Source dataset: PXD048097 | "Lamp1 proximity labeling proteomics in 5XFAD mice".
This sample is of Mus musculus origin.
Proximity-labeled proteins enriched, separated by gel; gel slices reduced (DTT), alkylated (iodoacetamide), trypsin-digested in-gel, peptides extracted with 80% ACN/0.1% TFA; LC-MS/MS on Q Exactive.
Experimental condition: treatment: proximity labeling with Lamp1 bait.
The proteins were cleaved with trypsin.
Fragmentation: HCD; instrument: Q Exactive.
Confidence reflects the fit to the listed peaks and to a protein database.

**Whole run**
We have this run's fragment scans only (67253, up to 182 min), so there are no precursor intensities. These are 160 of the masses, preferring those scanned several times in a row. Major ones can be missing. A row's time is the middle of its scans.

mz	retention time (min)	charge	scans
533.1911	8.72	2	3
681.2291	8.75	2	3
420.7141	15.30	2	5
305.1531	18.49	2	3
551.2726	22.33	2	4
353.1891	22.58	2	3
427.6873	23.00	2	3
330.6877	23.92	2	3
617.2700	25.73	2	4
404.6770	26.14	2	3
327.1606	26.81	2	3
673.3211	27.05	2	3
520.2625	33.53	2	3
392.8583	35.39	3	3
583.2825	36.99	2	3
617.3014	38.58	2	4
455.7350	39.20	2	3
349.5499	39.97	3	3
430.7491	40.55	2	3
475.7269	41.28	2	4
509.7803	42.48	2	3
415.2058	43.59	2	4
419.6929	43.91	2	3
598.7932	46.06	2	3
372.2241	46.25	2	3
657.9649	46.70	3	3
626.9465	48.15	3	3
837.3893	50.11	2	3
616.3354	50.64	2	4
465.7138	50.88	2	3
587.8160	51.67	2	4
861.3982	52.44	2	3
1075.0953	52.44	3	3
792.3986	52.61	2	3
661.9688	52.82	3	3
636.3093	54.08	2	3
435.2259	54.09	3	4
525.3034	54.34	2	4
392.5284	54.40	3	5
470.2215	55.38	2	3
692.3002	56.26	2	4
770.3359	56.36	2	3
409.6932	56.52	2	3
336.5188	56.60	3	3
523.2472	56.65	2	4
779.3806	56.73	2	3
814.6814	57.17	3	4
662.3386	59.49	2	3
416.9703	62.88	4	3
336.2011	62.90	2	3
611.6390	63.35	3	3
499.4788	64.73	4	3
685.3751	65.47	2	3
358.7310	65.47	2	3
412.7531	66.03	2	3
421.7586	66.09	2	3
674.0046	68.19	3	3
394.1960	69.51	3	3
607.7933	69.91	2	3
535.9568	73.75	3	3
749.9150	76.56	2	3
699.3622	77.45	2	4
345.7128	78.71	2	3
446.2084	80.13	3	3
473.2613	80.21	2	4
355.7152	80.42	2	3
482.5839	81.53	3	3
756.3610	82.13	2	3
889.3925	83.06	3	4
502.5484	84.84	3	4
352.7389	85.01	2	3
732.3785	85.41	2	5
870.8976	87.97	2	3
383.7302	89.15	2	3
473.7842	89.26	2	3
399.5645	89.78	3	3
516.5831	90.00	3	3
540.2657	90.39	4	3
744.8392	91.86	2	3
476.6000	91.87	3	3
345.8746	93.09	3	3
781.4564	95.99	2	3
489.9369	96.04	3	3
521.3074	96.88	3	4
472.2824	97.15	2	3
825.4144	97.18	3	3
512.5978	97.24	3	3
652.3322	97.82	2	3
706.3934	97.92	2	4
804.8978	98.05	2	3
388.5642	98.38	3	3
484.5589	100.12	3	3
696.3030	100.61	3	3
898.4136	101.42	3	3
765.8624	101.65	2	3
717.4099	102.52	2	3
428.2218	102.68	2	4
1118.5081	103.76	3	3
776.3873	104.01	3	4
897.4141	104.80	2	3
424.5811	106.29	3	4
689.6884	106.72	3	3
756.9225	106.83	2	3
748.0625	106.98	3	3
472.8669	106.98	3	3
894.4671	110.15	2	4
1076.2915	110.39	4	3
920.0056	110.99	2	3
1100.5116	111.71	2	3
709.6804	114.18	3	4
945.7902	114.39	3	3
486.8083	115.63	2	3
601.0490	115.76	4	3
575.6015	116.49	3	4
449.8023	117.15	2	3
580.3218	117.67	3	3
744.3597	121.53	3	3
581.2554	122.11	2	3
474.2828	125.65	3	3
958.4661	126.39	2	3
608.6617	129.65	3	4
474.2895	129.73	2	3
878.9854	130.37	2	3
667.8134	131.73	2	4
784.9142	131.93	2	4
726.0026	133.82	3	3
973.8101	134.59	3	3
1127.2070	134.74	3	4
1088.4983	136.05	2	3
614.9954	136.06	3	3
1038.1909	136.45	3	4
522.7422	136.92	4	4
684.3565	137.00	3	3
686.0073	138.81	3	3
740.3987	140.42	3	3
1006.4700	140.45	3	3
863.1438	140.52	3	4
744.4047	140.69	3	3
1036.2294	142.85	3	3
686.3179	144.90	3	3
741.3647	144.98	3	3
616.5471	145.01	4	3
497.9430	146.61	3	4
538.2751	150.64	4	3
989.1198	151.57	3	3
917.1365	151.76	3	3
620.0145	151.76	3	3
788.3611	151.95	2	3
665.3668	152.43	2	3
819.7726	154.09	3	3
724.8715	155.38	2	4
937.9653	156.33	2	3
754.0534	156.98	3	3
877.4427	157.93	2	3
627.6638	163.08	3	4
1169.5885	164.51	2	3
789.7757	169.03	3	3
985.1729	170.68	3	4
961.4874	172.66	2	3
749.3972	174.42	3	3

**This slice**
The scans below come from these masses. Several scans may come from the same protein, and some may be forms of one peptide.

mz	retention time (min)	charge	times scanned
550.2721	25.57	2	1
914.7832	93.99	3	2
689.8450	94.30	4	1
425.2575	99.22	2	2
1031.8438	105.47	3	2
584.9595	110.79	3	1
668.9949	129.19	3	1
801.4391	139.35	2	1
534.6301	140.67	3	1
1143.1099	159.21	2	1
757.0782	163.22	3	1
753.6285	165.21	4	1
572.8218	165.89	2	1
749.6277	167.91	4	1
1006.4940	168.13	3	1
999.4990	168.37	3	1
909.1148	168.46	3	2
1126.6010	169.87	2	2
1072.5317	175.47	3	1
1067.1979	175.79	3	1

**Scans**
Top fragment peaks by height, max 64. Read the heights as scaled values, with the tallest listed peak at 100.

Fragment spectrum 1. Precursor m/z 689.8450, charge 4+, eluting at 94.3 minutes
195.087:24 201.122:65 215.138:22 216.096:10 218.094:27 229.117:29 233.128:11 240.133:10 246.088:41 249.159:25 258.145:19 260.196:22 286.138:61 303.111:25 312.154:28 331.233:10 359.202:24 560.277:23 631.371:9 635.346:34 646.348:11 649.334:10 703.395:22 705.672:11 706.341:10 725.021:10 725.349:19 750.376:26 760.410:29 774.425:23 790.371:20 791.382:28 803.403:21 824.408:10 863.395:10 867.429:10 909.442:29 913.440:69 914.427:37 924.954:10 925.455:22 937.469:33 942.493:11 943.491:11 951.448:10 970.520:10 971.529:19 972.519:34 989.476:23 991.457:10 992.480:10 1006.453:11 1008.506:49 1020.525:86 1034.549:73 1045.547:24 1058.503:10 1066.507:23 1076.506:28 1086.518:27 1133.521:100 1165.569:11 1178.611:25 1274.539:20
First choice: GVEVTVGHEQEEGGKWPYAGTAE(me)AIK (moderate)
Ions assigned:
y2 +IK: 260.196
y3 +A: 331.233
y7: 703.395
y8 +A: 774.425
y10 +PY: 1034.549
y17²⁺: 924.954
y18²⁺ +E: 989.476
y19³⁺ +H: 705.672
y20²⁺ +G: 1086.518
y22³⁺ +TV: 791.382
y23³⁺ +V: 824.408
y24³⁺ +E: 867.429
b3 +GVE: 286.138
b22-NH3²⁺: 1133.521
a3: 258.145

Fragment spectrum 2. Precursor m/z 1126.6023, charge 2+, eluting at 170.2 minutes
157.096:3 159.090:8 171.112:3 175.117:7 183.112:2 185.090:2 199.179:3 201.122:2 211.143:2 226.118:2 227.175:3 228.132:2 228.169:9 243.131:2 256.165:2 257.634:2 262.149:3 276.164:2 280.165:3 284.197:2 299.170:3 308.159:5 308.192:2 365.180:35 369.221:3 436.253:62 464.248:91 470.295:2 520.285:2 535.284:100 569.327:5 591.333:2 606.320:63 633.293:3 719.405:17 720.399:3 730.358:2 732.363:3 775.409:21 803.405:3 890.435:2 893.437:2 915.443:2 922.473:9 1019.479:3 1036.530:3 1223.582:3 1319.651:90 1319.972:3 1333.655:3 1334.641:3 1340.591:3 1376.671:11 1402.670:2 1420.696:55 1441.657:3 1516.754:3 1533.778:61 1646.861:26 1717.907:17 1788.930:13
First choice: (pyro)-QPVGVAAIITPWNFPSAMITR (very high)
Ions assigned:
y1 +R: 175.117
y2 +T: 276.164
y4 +MI: 520.285
y7 +PSA: 775.409
y8 +F: 922.473
y11 +PWN: 1319.651
y12 +T: 1420.696
y13 +I: 1533.778
y14 +I: 1646.861
y15 +A: 1717.907
y16 +A: 1788.930
b3 +(pyro)-QPV: 308.159
b4 +G: 365.180
b5 +V: 464.248
b6 +A: 535.284
b7 +A: 606.320
b8 +I: 719.405
y13-NH3: 1516.754
a3: 280.165
a5: 436.253
VG internal: 157.096
VA internal: 171.112
PS internal: 185.090
II-CO internal: 199.179
II internal: 227.175
GVA internal: 228.132
VGV internal: 256.165
GVAA internal: 299.170
imm(W): 159.090

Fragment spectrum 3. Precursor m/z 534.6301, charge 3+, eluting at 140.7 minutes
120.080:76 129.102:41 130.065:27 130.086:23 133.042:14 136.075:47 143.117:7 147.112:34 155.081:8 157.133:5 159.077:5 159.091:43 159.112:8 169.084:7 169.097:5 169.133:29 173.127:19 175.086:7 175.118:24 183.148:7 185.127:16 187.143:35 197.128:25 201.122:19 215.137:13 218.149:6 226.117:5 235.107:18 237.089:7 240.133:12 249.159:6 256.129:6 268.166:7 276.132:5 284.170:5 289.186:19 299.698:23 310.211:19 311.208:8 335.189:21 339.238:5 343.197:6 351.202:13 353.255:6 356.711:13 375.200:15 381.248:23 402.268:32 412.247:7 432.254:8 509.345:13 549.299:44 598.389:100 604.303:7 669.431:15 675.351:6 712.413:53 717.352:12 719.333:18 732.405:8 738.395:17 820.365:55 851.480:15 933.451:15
First choice: KPIGLC(cam)C(triox)IAPVLAAK (high)
Ions assigned:
y1 +K: 147.112
y2 +A: 218.149
y3 +A: 289.186
y4 +L: 402.268
y6 +PV: 598.389
y6²⁺: 299.698
y7 +A: 669.431
b3 +KPI: 339.238
b5 +GL: 509.345
b6²⁺ +C(cam): 335.189
b7 +C(triox): 820.365
b8 +I: 933.451
y1-H2O: 129.102
y1-NH3: 130.086
y2-NH3: 201.122
PIG internal: 268.166
PVL internal: 310.211
PIGL internal: 381.248
imm(C(cam)): 133.042

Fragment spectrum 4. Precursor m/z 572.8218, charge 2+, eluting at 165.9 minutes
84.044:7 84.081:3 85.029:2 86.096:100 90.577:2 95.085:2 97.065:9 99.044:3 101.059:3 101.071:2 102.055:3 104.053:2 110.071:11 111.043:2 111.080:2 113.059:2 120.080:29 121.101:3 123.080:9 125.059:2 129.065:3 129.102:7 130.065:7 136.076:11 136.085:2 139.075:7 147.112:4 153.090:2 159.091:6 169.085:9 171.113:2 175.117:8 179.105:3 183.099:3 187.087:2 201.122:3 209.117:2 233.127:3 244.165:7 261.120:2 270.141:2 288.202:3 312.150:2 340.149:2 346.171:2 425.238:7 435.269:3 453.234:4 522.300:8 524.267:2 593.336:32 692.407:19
First choice: (pyro)-QDLLVASLFR (very high)
Ions assigned:
y1 +R: 175.117
y3 +LF: 435.269
y4 +S: 522.300
y5 +A: 593.336
y6 +V: 692.407
b3 +(pyro)-QDL: 340.149
b4 +L: 453.234
a1: 84.044
a3: 312.150
a4: 425.238
VA internal: 171.113
SL internal: 201.122
imm(L/I): 86.096
imm(Q): 101.071
imm(F): 120.080

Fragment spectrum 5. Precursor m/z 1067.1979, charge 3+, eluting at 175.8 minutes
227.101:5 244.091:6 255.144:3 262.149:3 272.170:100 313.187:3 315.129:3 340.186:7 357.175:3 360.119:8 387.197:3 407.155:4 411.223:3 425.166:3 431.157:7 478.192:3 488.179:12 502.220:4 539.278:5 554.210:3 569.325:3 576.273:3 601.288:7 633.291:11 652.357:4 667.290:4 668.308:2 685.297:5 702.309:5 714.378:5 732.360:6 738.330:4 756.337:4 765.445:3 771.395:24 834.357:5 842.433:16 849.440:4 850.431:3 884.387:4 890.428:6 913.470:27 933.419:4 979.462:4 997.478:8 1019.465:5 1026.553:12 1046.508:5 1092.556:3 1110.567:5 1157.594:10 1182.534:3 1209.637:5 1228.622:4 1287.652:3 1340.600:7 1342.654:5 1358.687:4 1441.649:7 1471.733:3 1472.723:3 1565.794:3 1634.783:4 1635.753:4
First choice: ESEPELAQLLVDQIYENAMIAAGLVDDPR (very high)
Ions assigned:
y2 +PR: 272.170
y3 +D: 387.197
y4 +D: 502.220
y5 +V: 601.288
y6 +L: 714.378
y7 +G: 771.395
y8 +A: 842.433
y9 +A: 913.470
y10 +I: 1026.553
y11 +M: 1157.594
y12 +A: 1228.622
y13 +N: 1342.654
y14 +E: 1471.733
y15 +Y: 1634.783
b6: 685.297
b7 +A: 756.337
b8 +Q: 884.387
b9 +L: 997.478
b10 +L: 1110.567
b11 +V: 1209.637
b14 +DQI: 1565.794
y2-NH3: 255.144
b4-H2O: 425.166
b5-H2O: 554.210
b6-H2O: 667.290
b7-H2O: 738.330
b9-H2O: 979.462
b10-H2O: 1092.556
EP internal: 227.101
DQ internal: 244.091
LAQ internal: 313.187
ENA internal: 315.129
PEL internal: 340.186
DQI internal: 357.175
YEN internal: 407.155
PELA internal: 411.223
YENA internal: 478.192
PELAQ internal: 539.278

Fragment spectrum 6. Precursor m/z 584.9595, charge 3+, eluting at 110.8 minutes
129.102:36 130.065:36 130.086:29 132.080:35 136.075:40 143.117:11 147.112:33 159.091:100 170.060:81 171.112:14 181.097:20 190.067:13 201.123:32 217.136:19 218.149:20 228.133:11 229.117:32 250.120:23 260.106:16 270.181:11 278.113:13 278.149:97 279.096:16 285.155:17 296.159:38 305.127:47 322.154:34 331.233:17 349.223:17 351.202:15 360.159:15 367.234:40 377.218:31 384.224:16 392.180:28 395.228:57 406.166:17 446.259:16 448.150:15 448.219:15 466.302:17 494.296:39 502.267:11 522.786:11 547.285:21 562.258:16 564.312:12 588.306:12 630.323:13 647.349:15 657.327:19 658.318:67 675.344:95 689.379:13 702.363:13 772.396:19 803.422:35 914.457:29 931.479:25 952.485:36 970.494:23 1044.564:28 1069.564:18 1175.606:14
First choice: WYDLMIQNKDDLAK (very high)
Ions assigned:
y1 +K: 147.112
y2 +A: 218.149
y3 +L: 331.233
y4 +D: 446.259
y6 +KD: 689.379
y7 +N: 803.422
y8 +Q: 931.479
y9 +I: 1044.564
y9²⁺: 522.786
y10 +M: 1175.606
y10²⁺: 588.306
y12²⁺ +DL: 702.363
y1-H2O: 129.102
y1-NH3: 130.086
y2-NH3: 201.123
y8-NH3: 914.457
a2: 322.154
DLM internal: 360.159
YDL internal: 392.180
imm(Y): 136.075
imm(W): 159.091

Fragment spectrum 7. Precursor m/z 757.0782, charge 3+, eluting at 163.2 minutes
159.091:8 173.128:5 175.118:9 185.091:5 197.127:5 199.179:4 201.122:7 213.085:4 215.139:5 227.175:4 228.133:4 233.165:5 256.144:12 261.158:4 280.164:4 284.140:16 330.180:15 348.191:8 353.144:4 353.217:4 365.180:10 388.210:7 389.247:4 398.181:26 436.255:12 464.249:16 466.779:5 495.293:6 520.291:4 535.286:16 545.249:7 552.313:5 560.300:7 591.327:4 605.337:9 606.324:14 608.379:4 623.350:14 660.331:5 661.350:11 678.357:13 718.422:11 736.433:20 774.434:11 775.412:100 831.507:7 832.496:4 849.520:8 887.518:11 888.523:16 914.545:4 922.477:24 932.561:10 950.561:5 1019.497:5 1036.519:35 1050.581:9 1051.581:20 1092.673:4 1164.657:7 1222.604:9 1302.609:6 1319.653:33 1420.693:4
Relative to scan 2, this peptide measures about 17.02 Da heavier. Recurring here: that scan's y1, y4, y7, y8, y11 and y12. Shifted by that mass: scan 2's b6 to 552.313, b7 to 623.350, b8 to 736.433.
First choice: QPVGVAAIITPWNFPSAMITR (very high)
Ions assigned:
y1 +R: 175.118
y3 +IT: 389.247
y4 +M: 520.291
y5 +A: 591.327
y6 +S: 678.357
y7 +P: 775.412
y7²⁺: 388.210
y8 +F: 922.477
y9 +N: 1036.519
y10 +W: 1222.604
y11 +P: 1319.653
y11²⁺: 660.331
y12 +T: 1420.693
b6: 552.313
b7 +A: 623.350
b8 +I: 736.433
b9 +I: 849.520
b10 +T: 950.561
y9-NH3: 1019.497
b4-NH3: 365.180
b5-NH3: 464.249
b6-NH3: 535.286
b7-H2O: 605.337
b7-NH3: 606.324
b8-H2O: 718.422
b9-H2O: 831.507
b9-NH3: 832.496
b10-H2O: 932.561
PS internal: 185.091
PV internal: 197.127
II-CO internal: 199.179
IT internal: 215.139
II internal: 227.175
GVA internal: 228.133
PW-CO internal: 256.144
PW internal: 284.140
PVGV internal: 353.217
PWN internal: 398.181
PVGVAA internal: 495.293
PWNF internal: 545.249
imm(W): 159.091
Another precursor seems to contribute: LSFLYLITGNLEK (2+, m/z 755.93): b2 201.122, b3 348.191, y5 560.300, y6 661.350, y7 774.434, y8 887.518, y9 1050.581

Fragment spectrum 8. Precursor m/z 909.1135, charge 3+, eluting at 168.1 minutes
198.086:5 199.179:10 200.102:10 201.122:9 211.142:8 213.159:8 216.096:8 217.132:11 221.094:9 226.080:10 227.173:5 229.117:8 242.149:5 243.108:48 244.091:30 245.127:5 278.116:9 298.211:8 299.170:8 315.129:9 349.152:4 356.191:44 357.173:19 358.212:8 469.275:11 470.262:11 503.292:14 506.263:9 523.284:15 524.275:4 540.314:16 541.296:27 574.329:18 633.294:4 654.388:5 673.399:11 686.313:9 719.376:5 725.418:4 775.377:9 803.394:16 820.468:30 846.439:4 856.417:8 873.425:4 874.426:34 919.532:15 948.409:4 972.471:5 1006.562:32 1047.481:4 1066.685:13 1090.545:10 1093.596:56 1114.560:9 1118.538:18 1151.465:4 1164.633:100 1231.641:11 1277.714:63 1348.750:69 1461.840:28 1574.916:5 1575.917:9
First choice: VSM(ox)ELGGLAPFIVFDSANVDQAVAGAM (high)
Ions assigned:
y2 +AM: 221.094
y3 +G: 278.116
y4 +A: 349.152
b6: 633.294
b8 +GL: 803.394
b9 +A: 874.426
b11 +PF: 1118.538
b12 +I: 1231.641
b9-H2O: 856.417
a9: 846.439

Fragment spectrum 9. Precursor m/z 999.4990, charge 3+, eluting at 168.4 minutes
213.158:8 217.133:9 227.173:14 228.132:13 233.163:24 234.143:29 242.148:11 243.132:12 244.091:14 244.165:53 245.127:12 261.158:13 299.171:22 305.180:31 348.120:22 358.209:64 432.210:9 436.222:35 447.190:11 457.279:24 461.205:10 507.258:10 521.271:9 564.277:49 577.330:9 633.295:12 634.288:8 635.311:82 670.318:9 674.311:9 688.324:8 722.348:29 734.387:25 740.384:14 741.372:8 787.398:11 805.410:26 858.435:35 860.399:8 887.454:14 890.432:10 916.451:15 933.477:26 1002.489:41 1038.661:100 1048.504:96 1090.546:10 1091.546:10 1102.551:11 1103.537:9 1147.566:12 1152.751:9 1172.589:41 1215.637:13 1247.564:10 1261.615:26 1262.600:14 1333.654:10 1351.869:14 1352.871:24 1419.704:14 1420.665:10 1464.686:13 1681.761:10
First choice: VSMELGGLAPFIVFDSAN(deam)VDQAVAGAMASK (low); alternatively VSMELGGLAPFIVFDSANVDQAVAGAMASK selected as M+1 (low)
Ions assigned under the best match:
y2 +SK: 234.143
y3 +A: 305.180
y4 +M: 436.222
y5 +A: 507.258
y6 +G: 564.277
y7 +A: 635.311
y8 +V: 734.387
y9 +A: 805.410
y10 +Q: 933.477
y11 +D: 1048.504
y12 +V: 1147.566
y13 +N(deam): 1262.600
y15 +SA: 1420.665
b4: 447.190
b7 +LGG: 674.311
b8 +L: 787.398
b9 +A: 858.435
b11 +PF: 1102.551
b12 +I: 1215.637
y5-H2O²⁺: 245.127
y10-NH3: 916.451
IV internal: 213.158
LGG internal: 228.132
FI-CO internal: 233.163
GLA internal: 242.148
EL internal: 243.132
DQ internal: 244.091
FI internal: 261.158
QAV internal: 299.171
SME internal: 348.120
PFI internal: 358.209
PFIV internal: 457.279
SMEL internal: 461.205

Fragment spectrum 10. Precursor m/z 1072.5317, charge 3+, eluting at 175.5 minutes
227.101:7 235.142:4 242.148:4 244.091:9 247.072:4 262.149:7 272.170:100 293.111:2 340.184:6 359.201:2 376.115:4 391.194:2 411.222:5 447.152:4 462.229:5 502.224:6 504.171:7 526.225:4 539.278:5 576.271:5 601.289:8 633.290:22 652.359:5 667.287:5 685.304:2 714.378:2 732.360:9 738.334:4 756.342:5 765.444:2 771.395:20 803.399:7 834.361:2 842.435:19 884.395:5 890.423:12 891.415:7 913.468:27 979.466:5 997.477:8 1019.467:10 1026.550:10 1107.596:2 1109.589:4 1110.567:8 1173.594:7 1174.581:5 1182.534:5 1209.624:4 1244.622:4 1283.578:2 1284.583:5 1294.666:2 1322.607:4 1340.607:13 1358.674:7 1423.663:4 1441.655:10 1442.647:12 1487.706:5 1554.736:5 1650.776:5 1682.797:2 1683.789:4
Relative to scan 5, this peptide measures about 16.00 Da heavier. Recurring here: that scan's y2, y4, y5, y6, y7, y8, y9 and y10. Shifted by that mass: scan 5's y11 to 1173.594, y12 to 1244.622, y13 to 1358.674, y14 to 1487.706, y15 to 1650.776.
First choice: ESEPELAQLLVDQIYENAM(ox)IAAGLVDDPR (very high)
Ions assigned:
y2 +PR: 272.170
y4 +DD: 502.224
y5 +V: 601.289
y6 +L: 714.378
y7 +G: 771.395
y8 +A: 842.435
y9 +A: 913.468
y10 +I: 1026.550
y11 +M(ox): 1173.594
y12 +A: 1244.622
y13 +N: 1358.674
y14 +E: 1487.706
y15 +Y: 1650.776
b6: 685.304
b7 +A: 756.342
b8 +Q: 884.395
b9 +L: 997.477
b10 +L: 1110.567
b11 +V: 1209.624
y11-CH4SO: 1109.589
y13-CH4SO: 1294.666
b6-H2O: 667.287
b7-H2O: 738.334
b9-H2O: 979.466
EP internal: 227.101
QL internal: 242.148
DQ internal: 244.091
YE internal: 293.111
PEL internal: 340.184
PELA internal: 411.222
PELAQ internal: 539.278
PELAQL internal: 652.359

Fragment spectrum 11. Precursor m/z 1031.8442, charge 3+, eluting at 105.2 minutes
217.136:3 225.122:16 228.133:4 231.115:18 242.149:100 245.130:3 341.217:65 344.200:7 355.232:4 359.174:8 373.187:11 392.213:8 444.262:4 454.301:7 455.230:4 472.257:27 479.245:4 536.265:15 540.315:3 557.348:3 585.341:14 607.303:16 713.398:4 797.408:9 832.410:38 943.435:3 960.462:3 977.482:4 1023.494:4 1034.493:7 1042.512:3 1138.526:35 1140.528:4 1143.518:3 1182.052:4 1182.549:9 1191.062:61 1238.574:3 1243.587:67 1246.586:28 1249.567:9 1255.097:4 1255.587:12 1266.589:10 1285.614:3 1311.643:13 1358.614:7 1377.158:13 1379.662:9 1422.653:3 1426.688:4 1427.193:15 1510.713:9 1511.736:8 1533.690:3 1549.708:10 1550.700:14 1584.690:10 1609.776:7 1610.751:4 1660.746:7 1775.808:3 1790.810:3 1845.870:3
First choice: LQVMIQPSEDIVRPEN(deam)GPEQPQAGSSASK (very high)
Ions assigned:
y4: 392.213
y5 +S: 479.245
y6 +G: 536.265
y7 +A: 607.303
y9 +PQ: 832.410
y10 +Q: 960.462
y13 +GPE: 1243.587
y14 +N(deam): 1358.614
y16 +PE: 1584.690
y20²⁺: 1034.493
y23²⁺ +PSE: 1191.062
y24²⁺ +Q: 1255.097
y25²⁺ +I: 1311.643
y26²⁺ +M: 1377.158
y27²⁺ +V: 1426.688
b2 +LQ: 242.149
b3 +V: 341.217
b4 +M: 472.257
b5 +I: 585.341
b6 +Q: 713.398
y8-H2O²⁺: 359.174
y10-NH3: 943.435
y23-H2O²⁺: 1182.052
y23-NH3²⁺: 1182.549
y24-NH3²⁺: 1246.586
b2-NH3: 225.122
b4-NH3: 455.230
a4: 444.262
a5: 557.348
MI-CO internal: 217.136
QV internal: 228.133
VM internal: 231.115
MI internal: 245.130
VMI internal: 344.200
MIQ internal: 373.187

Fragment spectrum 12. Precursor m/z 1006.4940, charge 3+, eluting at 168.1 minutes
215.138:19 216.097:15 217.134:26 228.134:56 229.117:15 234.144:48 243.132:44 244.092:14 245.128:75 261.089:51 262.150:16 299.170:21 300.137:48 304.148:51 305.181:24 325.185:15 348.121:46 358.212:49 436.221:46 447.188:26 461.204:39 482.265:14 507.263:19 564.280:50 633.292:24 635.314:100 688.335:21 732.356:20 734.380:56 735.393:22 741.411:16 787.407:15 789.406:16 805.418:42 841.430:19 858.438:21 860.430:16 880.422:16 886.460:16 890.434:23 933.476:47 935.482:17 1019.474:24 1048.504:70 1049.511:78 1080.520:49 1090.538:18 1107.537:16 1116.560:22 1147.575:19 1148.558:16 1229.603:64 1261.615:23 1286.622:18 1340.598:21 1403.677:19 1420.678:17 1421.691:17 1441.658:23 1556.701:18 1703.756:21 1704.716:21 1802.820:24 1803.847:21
First choice: VSMELGGLAPFIVFDSANVDQAVAGAMASK and a sodium ion in place of a proton (+21.982 Da), position not fixed by the fragments (high)
Ions assigned:
y2 +SK: 234.144
y3 +A: 305.181
y4 +M: 436.221
y5 +A: 507.263
y6 +G: 564.280
y7 +A: 635.314
y8 +V: 734.380
y9 +A: 805.418
y10 +Q: 933.476
y11 +D: 1048.504
y12 +V: 1147.575
y13 +N: 1261.615
y16 +D(na)SA: 1556.701
y17 +F: 1703.756
y18 +V: 1802.820
y21²⁺ +PFI: 1080.520
y25²⁺: 1229.603
b4: 447.188
b8: 787.407
b9 +A: 858.438
y5-H2O²⁺: 245.128
y22-NH3²⁺: 1107.537
b3-H2O: 300.137
EL-CO internal: 215.138
DQ-CO internal: 216.097
LGG internal: 228.134
EL internal: 243.132
DQ internal: 244.092
ME internal: 261.089
QAV internal: 299.170
SME internal: 348.121
PFI internal: 358.212
SMEL internal: 461.204
y11 isotope: 1049.511

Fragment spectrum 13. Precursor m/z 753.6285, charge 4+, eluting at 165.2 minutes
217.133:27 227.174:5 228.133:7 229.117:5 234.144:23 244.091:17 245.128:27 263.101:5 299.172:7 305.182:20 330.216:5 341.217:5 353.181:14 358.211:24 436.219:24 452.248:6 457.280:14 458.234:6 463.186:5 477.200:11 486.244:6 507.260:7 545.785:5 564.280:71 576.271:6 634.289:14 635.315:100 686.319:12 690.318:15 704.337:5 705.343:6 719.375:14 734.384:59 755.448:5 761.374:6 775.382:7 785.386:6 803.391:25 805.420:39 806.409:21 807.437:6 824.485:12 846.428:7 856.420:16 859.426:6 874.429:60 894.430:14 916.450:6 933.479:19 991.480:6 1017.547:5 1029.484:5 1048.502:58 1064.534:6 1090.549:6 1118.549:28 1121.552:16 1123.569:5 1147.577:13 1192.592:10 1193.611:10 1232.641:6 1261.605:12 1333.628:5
Against scan 8, this peptide measures about 286.17 Da heavier. Recurring here: that scan's b8, b9 and b11. Shifted by that mass: that scan's y2 to 507.260 (y5 here), y3 to 564.280 (y6 here), y4 to 635.315 (y7 here).
First choice: VSM(ox)ELGGLAPFIVFDSANVDQAVAGAMASK (very high)
Ions assigned:
y2 +SK: 234.144
y3 +A: 305.182
y4 +M: 436.219
y5 +A: 507.260
y6 +G: 564.280
y7 +A: 635.315
y8 +V: 734.384
y9 +A: 805.420
y10 +Q: 933.479
y11 +D: 1048.502
y12 +V: 1147.577
y13 +N: 1261.605
b4: 463.186
b5 +L: 576.271
b7 +GG: 690.318
b8 +L: 803.391
b9 +A: 874.429
b11 +PF: 1118.549
y5-H2O²⁺: 245.128
y10-NH3: 916.450
y10-H2O²⁺: 458.234
b8-H2O: 785.386
b9-H2O: 856.420
a11: 1090.549
LGG internal: 228.133
DQ internal: 244.091
FD internal: 263.101
QAV internal: 299.172
LGGL internal: 341.217
PFI internal: 358.211
PFIV internal: 457.280
SM(ox)EL internal: 477.200
PFIVFD internal: 719.375

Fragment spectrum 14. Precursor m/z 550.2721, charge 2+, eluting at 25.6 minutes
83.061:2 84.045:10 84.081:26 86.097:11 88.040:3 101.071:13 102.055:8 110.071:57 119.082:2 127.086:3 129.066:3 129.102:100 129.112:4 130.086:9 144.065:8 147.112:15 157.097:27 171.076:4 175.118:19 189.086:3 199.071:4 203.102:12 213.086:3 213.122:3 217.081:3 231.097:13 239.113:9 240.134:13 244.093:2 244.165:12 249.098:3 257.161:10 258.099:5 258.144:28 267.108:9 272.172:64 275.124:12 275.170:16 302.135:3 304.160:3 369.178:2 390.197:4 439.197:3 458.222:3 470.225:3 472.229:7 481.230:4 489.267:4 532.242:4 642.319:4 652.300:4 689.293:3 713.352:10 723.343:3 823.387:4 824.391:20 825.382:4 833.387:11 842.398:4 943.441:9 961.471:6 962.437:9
First choice: GVTEAH(ox)VDQK (high)
Ions assigned:
y1 +K: 147.112
y2 +Q: 275.170
y3 +D: 390.197
y4 +V: 489.267
y5 +H(ox): 642.319
y6 +A: 713.352
y7 +E: 842.398
y8 +T: 943.441
y8²⁺: 472.229
b2 +GV: 157.097
b3 +T: 258.144
b5 +EA: 458.222
y1-NH3: 130.086
y2-H2O: 257.161
y7-H2O: 824.391
b3-H2O: 240.134
b4-H2O: 369.178
a2: 129.102
TE-CO internal: 203.102
TE-H2O internal: 213.086
TE internal: 231.097
DQ internal: 244.093
TEA internal: 302.135
imm(E-H2O): 84.045
imm(K-NH3): 84.081
imm(D): 88.040
imm(Q): 101.071
imm(E): 102.055
imm(H): 110.071

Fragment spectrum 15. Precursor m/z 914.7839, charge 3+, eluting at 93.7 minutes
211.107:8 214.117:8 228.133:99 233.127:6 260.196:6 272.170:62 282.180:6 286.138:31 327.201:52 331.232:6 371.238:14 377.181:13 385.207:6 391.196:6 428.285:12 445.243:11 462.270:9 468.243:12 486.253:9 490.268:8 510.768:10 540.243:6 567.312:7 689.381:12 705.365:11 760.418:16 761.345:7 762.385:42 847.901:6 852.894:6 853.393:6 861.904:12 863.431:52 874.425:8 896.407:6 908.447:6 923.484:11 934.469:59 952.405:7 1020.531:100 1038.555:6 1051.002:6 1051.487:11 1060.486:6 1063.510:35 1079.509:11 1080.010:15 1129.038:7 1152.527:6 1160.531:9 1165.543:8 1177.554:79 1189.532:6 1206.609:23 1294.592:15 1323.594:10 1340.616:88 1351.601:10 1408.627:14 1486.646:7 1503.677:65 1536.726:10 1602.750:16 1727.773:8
First choice: GVEVTVGHEQEEGGKWPYAGTAEAIK (very high)
Ions assigned:
y2 +IK: 260.196
y3 +A: 331.232
y7: 689.381
y8 +A: 760.418
y9 +Y: 923.484
y10 +P: 1020.531
y10²⁺: 510.768
y11 +W: 1206.609
y19²⁺: 1051.002
y20²⁺ +G: 1079.509
y21²⁺ +V: 1129.038
b3 +GVE: 286.138
b4 +V: 385.207
b5 +T: 486.253
b9: 908.447
b11 +QE: 1165.543
b12 +E: 1294.592
b13 +G: 1351.601
b14 +G: 1408.627
b15 +K: 1536.726
b16²⁺ +W: 861.904
b5-H2O: 468.243
b6-H2O: 567.312
b16-H2O²⁺: 852.894
b16-NH3²⁺: 853.393
y20²⁺ isotope: 1080.010
Another precursor seems to contribute: INVYYNEATGGNYVPR (2+, m/z 915.44): b2 228.133, y2 272.170, b3 327.201, y3 371.238, y6 705.365, y7 762.385, y8 863.431, b7 896.407, y9 934.469, y10 1063.510, y11 1177.554, y12 1340.616, y13 1503.677, y14 1602.750

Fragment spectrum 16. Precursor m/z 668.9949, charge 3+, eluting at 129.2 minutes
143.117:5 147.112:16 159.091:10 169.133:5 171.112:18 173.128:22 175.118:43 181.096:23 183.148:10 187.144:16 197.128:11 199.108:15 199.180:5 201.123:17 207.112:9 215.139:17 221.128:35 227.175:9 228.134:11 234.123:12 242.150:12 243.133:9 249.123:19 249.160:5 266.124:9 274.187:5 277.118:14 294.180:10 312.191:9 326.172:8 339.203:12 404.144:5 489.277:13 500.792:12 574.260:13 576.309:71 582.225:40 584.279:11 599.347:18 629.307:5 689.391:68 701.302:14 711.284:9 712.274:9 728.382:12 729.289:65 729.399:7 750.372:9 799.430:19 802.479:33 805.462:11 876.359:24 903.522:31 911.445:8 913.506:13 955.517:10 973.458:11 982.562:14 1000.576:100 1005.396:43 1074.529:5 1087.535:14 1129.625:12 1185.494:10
First choice: HQSGGN(deam)FFEPTLLSNVTR (high)
Ions assigned:
y1 +R: 175.118
y4 +NVT: 489.277
y5 +S: 576.309
y6 +L: 689.391
y7 +L: 802.479
y8 +T: 903.522
y9 +P: 1000.576
y9²⁺: 500.792
y10 +E: 1129.625
b2 +HQ: 266.124
b6: 582.225
b7 +F: 729.289
b8 +F: 876.359
b9 +E: 1005.396
y9-H2O: 982.562
b7-H2O: 711.284
b7-NH3: 712.274
b11-H2O: 1185.494
a7: 701.302
PT-CO internal: 171.112
LS-CO internal: 173.128
PT-H2O internal: 181.096
TL-CO internal: 187.144
TL-H2O internal: 197.128
PT internal: 199.108
LL-CO internal: 199.180
LS internal: 201.123
TL internal: 215.139
LL internal: 227.175
FE-CO internal: 249.123
FE internal: 277.118
PTL-H2O internal: 294.180
PTL internal: 312.191

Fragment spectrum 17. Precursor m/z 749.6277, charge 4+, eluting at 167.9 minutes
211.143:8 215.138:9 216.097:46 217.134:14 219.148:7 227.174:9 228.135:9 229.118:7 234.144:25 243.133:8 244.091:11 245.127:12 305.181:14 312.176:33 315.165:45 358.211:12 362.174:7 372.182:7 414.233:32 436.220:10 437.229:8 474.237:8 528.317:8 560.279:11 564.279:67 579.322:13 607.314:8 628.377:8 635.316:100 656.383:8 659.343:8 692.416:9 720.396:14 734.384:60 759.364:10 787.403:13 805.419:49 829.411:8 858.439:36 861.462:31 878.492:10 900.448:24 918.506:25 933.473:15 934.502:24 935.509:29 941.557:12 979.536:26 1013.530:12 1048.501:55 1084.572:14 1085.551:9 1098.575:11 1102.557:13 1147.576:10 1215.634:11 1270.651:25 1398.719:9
Against scan 13, this peptide measures about 16.00 Da lighter. The peaks in common include scan 13's y4, y6, y7, y8, y9, y10, y11 and y12. Moved by the same mass: scan 13's b5 to 560.279, b8 to 787.403, b9 to 858.439, b11 to 1102.557.
First choice: VSMELGGLAPFIVFDSANVDQAVAGAMASK (very high)
Ions assigned:
y2 +SK: 234.144
y3 +A: 305.181
y4 +M: 436.220
y6 +GA: 564.279
y7 +A: 635.316
y8 +V: 734.384
y9 +A: 805.419
y10 +Q: 933.473
y11 +D: 1048.501
y12 +V: 1147.576
b5: 560.279
b8 +GGL: 787.403
b9 +A: 858.439
b11 +PF: 1102.557
b12 +I: 1215.634
y5-H2O²⁺: 245.127
EL-CO internal: 215.138
DQ-CO internal: 216.097
LGG internal: 228.135
EL internal: 243.133
DQ internal: 244.091
PFI internal: 358.211

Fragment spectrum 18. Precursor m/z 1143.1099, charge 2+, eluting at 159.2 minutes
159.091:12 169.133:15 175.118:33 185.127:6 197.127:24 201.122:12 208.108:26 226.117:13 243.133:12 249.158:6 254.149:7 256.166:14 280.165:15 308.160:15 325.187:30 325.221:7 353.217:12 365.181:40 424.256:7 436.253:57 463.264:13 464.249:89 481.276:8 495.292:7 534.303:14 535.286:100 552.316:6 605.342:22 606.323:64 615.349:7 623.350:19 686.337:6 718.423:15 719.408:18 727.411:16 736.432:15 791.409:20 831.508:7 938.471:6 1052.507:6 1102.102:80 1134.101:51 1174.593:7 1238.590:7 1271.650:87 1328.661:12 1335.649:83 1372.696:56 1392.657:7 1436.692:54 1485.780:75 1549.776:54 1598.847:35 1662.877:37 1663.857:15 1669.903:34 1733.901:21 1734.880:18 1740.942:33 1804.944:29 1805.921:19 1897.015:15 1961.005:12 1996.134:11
Against scan 7, this peptide measures about 15.99 Da heavier. The peaks in common include scan 7's b6, b7, b8 and y1. Shifted by that mass: scan 7's y7 to 791.409, y8 to 938.471, y9 to 1052.507, y10 to 1238.590, y11 to 1335.649.
First choice: QPVGVAAIITPWNFPSAM(ox)ITR (very high)
Ions assigned:
y1 +R: 175.118
y7: 791.409
y8 +F: 938.471
y9 +N: 1052.507
y10 +W: 1238.590
y11 +P: 1335.649
y12 +T: 1436.692
y13 +I: 1549.776
y14 +I: 1662.877
y15 +A: 1733.901
y16 +A: 1804.944
y18 +GV: 1961.005
b2 +QP: 226.117
b3 +V: 325.187
b5 +GV: 481.276
b6 +A: 552.316
b7 +A: 623.350
b8 +I: 736.432
y7-CH4SO: 727.411
y10-CH4SO: 1174.593
y11-CH4SO: 1271.650
y12-CH4SO: 1372.696
y13-CH4SO: 1485.780
y15-CH4SO: 1669.903
y16-CH4SO: 1740.942
y18-CH4SO: 1897.015
b2-H2O: 208.108
b3-NH3: 308.160
b4-NH3: 365.181
b5-H2O: 463.264
b5-NH3: 464.249
b6-H2O: 534.303
b6-NH3: 535.286
b7-H2O: 605.342
b7-NH3: 606.323
b8-H2O: 718.423
b8-NH3: 719.408
b9-H2O: 831.508
precursor-H2O²⁺: 1134.101
PV-CO internal: 169.133
AI internal: 185.127
PV internal: 197.127
PVG internal: 254.149
VGV internal: 256.166
PVGV internal: 353.217
PVGVA internal: 424.256
PVGVAA internal: 495.292
imm(W): 159.091

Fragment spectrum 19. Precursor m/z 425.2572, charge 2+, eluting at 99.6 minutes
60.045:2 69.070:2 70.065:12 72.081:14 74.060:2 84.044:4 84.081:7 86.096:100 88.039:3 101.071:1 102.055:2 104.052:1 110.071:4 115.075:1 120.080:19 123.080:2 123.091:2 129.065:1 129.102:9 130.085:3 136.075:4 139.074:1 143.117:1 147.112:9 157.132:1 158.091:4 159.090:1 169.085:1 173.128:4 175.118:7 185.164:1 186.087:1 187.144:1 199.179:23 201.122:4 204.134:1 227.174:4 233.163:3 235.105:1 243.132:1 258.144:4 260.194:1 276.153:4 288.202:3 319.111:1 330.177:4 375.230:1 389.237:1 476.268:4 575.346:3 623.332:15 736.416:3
First choice: IIFSLEK (very high)
Ions assigned:
y1 +K: 147.112
y2 +E: 276.153
y3 +L: 389.237
y4 +S: 476.268
y5 +F: 623.332
y6 +I: 736.416
b2 +II: 227.174
y1-H2O: 129.102
y1-NH3: 130.085
y2-H2O: 258.144
a2: 199.179
SL-CO internal: 173.128
SL internal: 201.122
FS internal: 235.105
LE internal: 243.132
imm(S): 60.045
imm(E-H2O): 84.044
imm(K-NH3): 84.081
imm(L/I): 86.096
imm(E): 102.055
imm(F): 120.080

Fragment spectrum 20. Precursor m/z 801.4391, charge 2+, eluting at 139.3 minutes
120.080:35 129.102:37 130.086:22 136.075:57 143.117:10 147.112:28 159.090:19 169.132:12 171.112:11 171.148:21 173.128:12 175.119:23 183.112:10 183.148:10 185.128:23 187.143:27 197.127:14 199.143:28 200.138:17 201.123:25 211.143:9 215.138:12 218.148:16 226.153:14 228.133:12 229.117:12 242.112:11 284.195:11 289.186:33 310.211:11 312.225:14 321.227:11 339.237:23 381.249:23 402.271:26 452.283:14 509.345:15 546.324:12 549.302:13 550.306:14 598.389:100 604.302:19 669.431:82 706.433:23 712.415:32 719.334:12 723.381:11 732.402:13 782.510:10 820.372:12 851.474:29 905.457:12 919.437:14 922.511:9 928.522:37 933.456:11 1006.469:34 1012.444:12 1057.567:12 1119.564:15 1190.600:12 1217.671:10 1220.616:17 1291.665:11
Same neutral mass as scan 3, at another charge. A modification may sit on another residue here, which would move the fragments between the two sites. Recurring here: scan 3's b7, b8, y1, y2, y3, y4, y6 and y7.
First choice: KPIGLC(triox)C(cam)IAPVLAAK (high)
Ions assigned:
y1 +K: 147.112
y2 +A: 218.148
y3 +A: 289.186
y4 +L: 402.271
y6 +PV: 598.389
y7 +A: 669.431
y8 +I: 782.510
b2 +KP: 226.153
b3 +I: 339.237
b5 +GL: 509.345
b7 +C(triox)C(cam): 820.372
b8 +I: 933.456
y1-H2O: 129.102
y1-NH3: 130.086
y2-H2O: 200.138
y2-NH3: 201.123
b3-H2O: 321.227
a8: 905.457
IGL internal: 284.195
PVL internal: 310.211
PIGL internal: 381.249
PVLAA internal: 452.283

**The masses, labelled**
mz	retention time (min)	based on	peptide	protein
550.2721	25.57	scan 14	GVTEAH(ox)VDQK	Gatd3
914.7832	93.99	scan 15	GVEVTVGHEQEEGGKWPYAGTAEAIK	Gatd3
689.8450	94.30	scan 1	GVEVTVGHEQEEGGKWPYAGTAE(me)AIK (uncertain)	Gatd3, if the peptide is right
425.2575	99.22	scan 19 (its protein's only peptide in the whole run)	IIFSLEK	Jakmip2 (rests on one peptide)
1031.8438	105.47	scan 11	LQVMIQPSEDIVRPEN(deam)GPEQPQAGSSASK	Slc6a1
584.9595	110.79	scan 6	WYDLMIQNKDDLAK	Aldh5a1
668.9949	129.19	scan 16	HQSGGN(deam)FFEPTLLSNVTR	Aldh5a1
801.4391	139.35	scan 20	KPIGLC(triox)C(cam)IAPVLAAK	Gatd3
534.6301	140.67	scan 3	KPIGLC(cam)C(triox)IAPVLAAK	Gatd3
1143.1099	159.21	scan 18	QPVGVAAIITPWNFPSAM(ox)ITR	Aldh5a1
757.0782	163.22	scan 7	QPVGVAAIITPWNFPSAMITR	Aldh5a1
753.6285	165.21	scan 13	VSM(ox)ELGGLAPFIVFDSANVDQAVAGAMASK	Aldh5a1
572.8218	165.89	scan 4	(pyro)-QDLLVASLFR	Rptor
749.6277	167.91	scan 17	VSMELGGLAPFIVFDSANVDQAVAGAMASK	Aldh5a1
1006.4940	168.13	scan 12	VSMELGGLAPFIVFDSANVDQAVAGAMASK with a sodium ion in place of a proton (+21.982 Da); the site is not settled	Aldh5a1
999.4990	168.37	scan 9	VSMELGGLAPFIVFDSAN(deam)VDQAVAGAMASK (uncertain)	Aldh5a1
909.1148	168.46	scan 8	VSM(ox)ELGGLAPFIVFDSANVDQAVAGAM	Aldh5a1
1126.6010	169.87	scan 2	(pyro)-QPVGVAAIITPWNFPSAMITR	Aldh5a1
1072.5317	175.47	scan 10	ESEPELAQLLVDQIYENAM(ox)IAAGLVDDPR	Trap1
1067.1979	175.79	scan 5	ESEPELAQLLVDQIYENAMIAAGLVDDPR	Trap1

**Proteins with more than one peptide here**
- Scans 2, 6, 7, 8, 9, 12, 13, 16, 17 and 18: 5 peptides of Succinate-semialdehyde dehydrogenase, mitochondrial (Aldh5a1, Q8BWF0). These scans cover residues 115-128, 181-201, 291-320 and 401-418 of its 523 residues.
- Scans 3, 14, 15 and 20: 3 peptides of Glutamine amidotransferase-like class 1 domain-containing protein 3, mitochondrial (Gatd3, Q9D172). These scans cover residues 169-183, 187-212 and 222-231 of its 266 residues. Scan 1 may belong here too.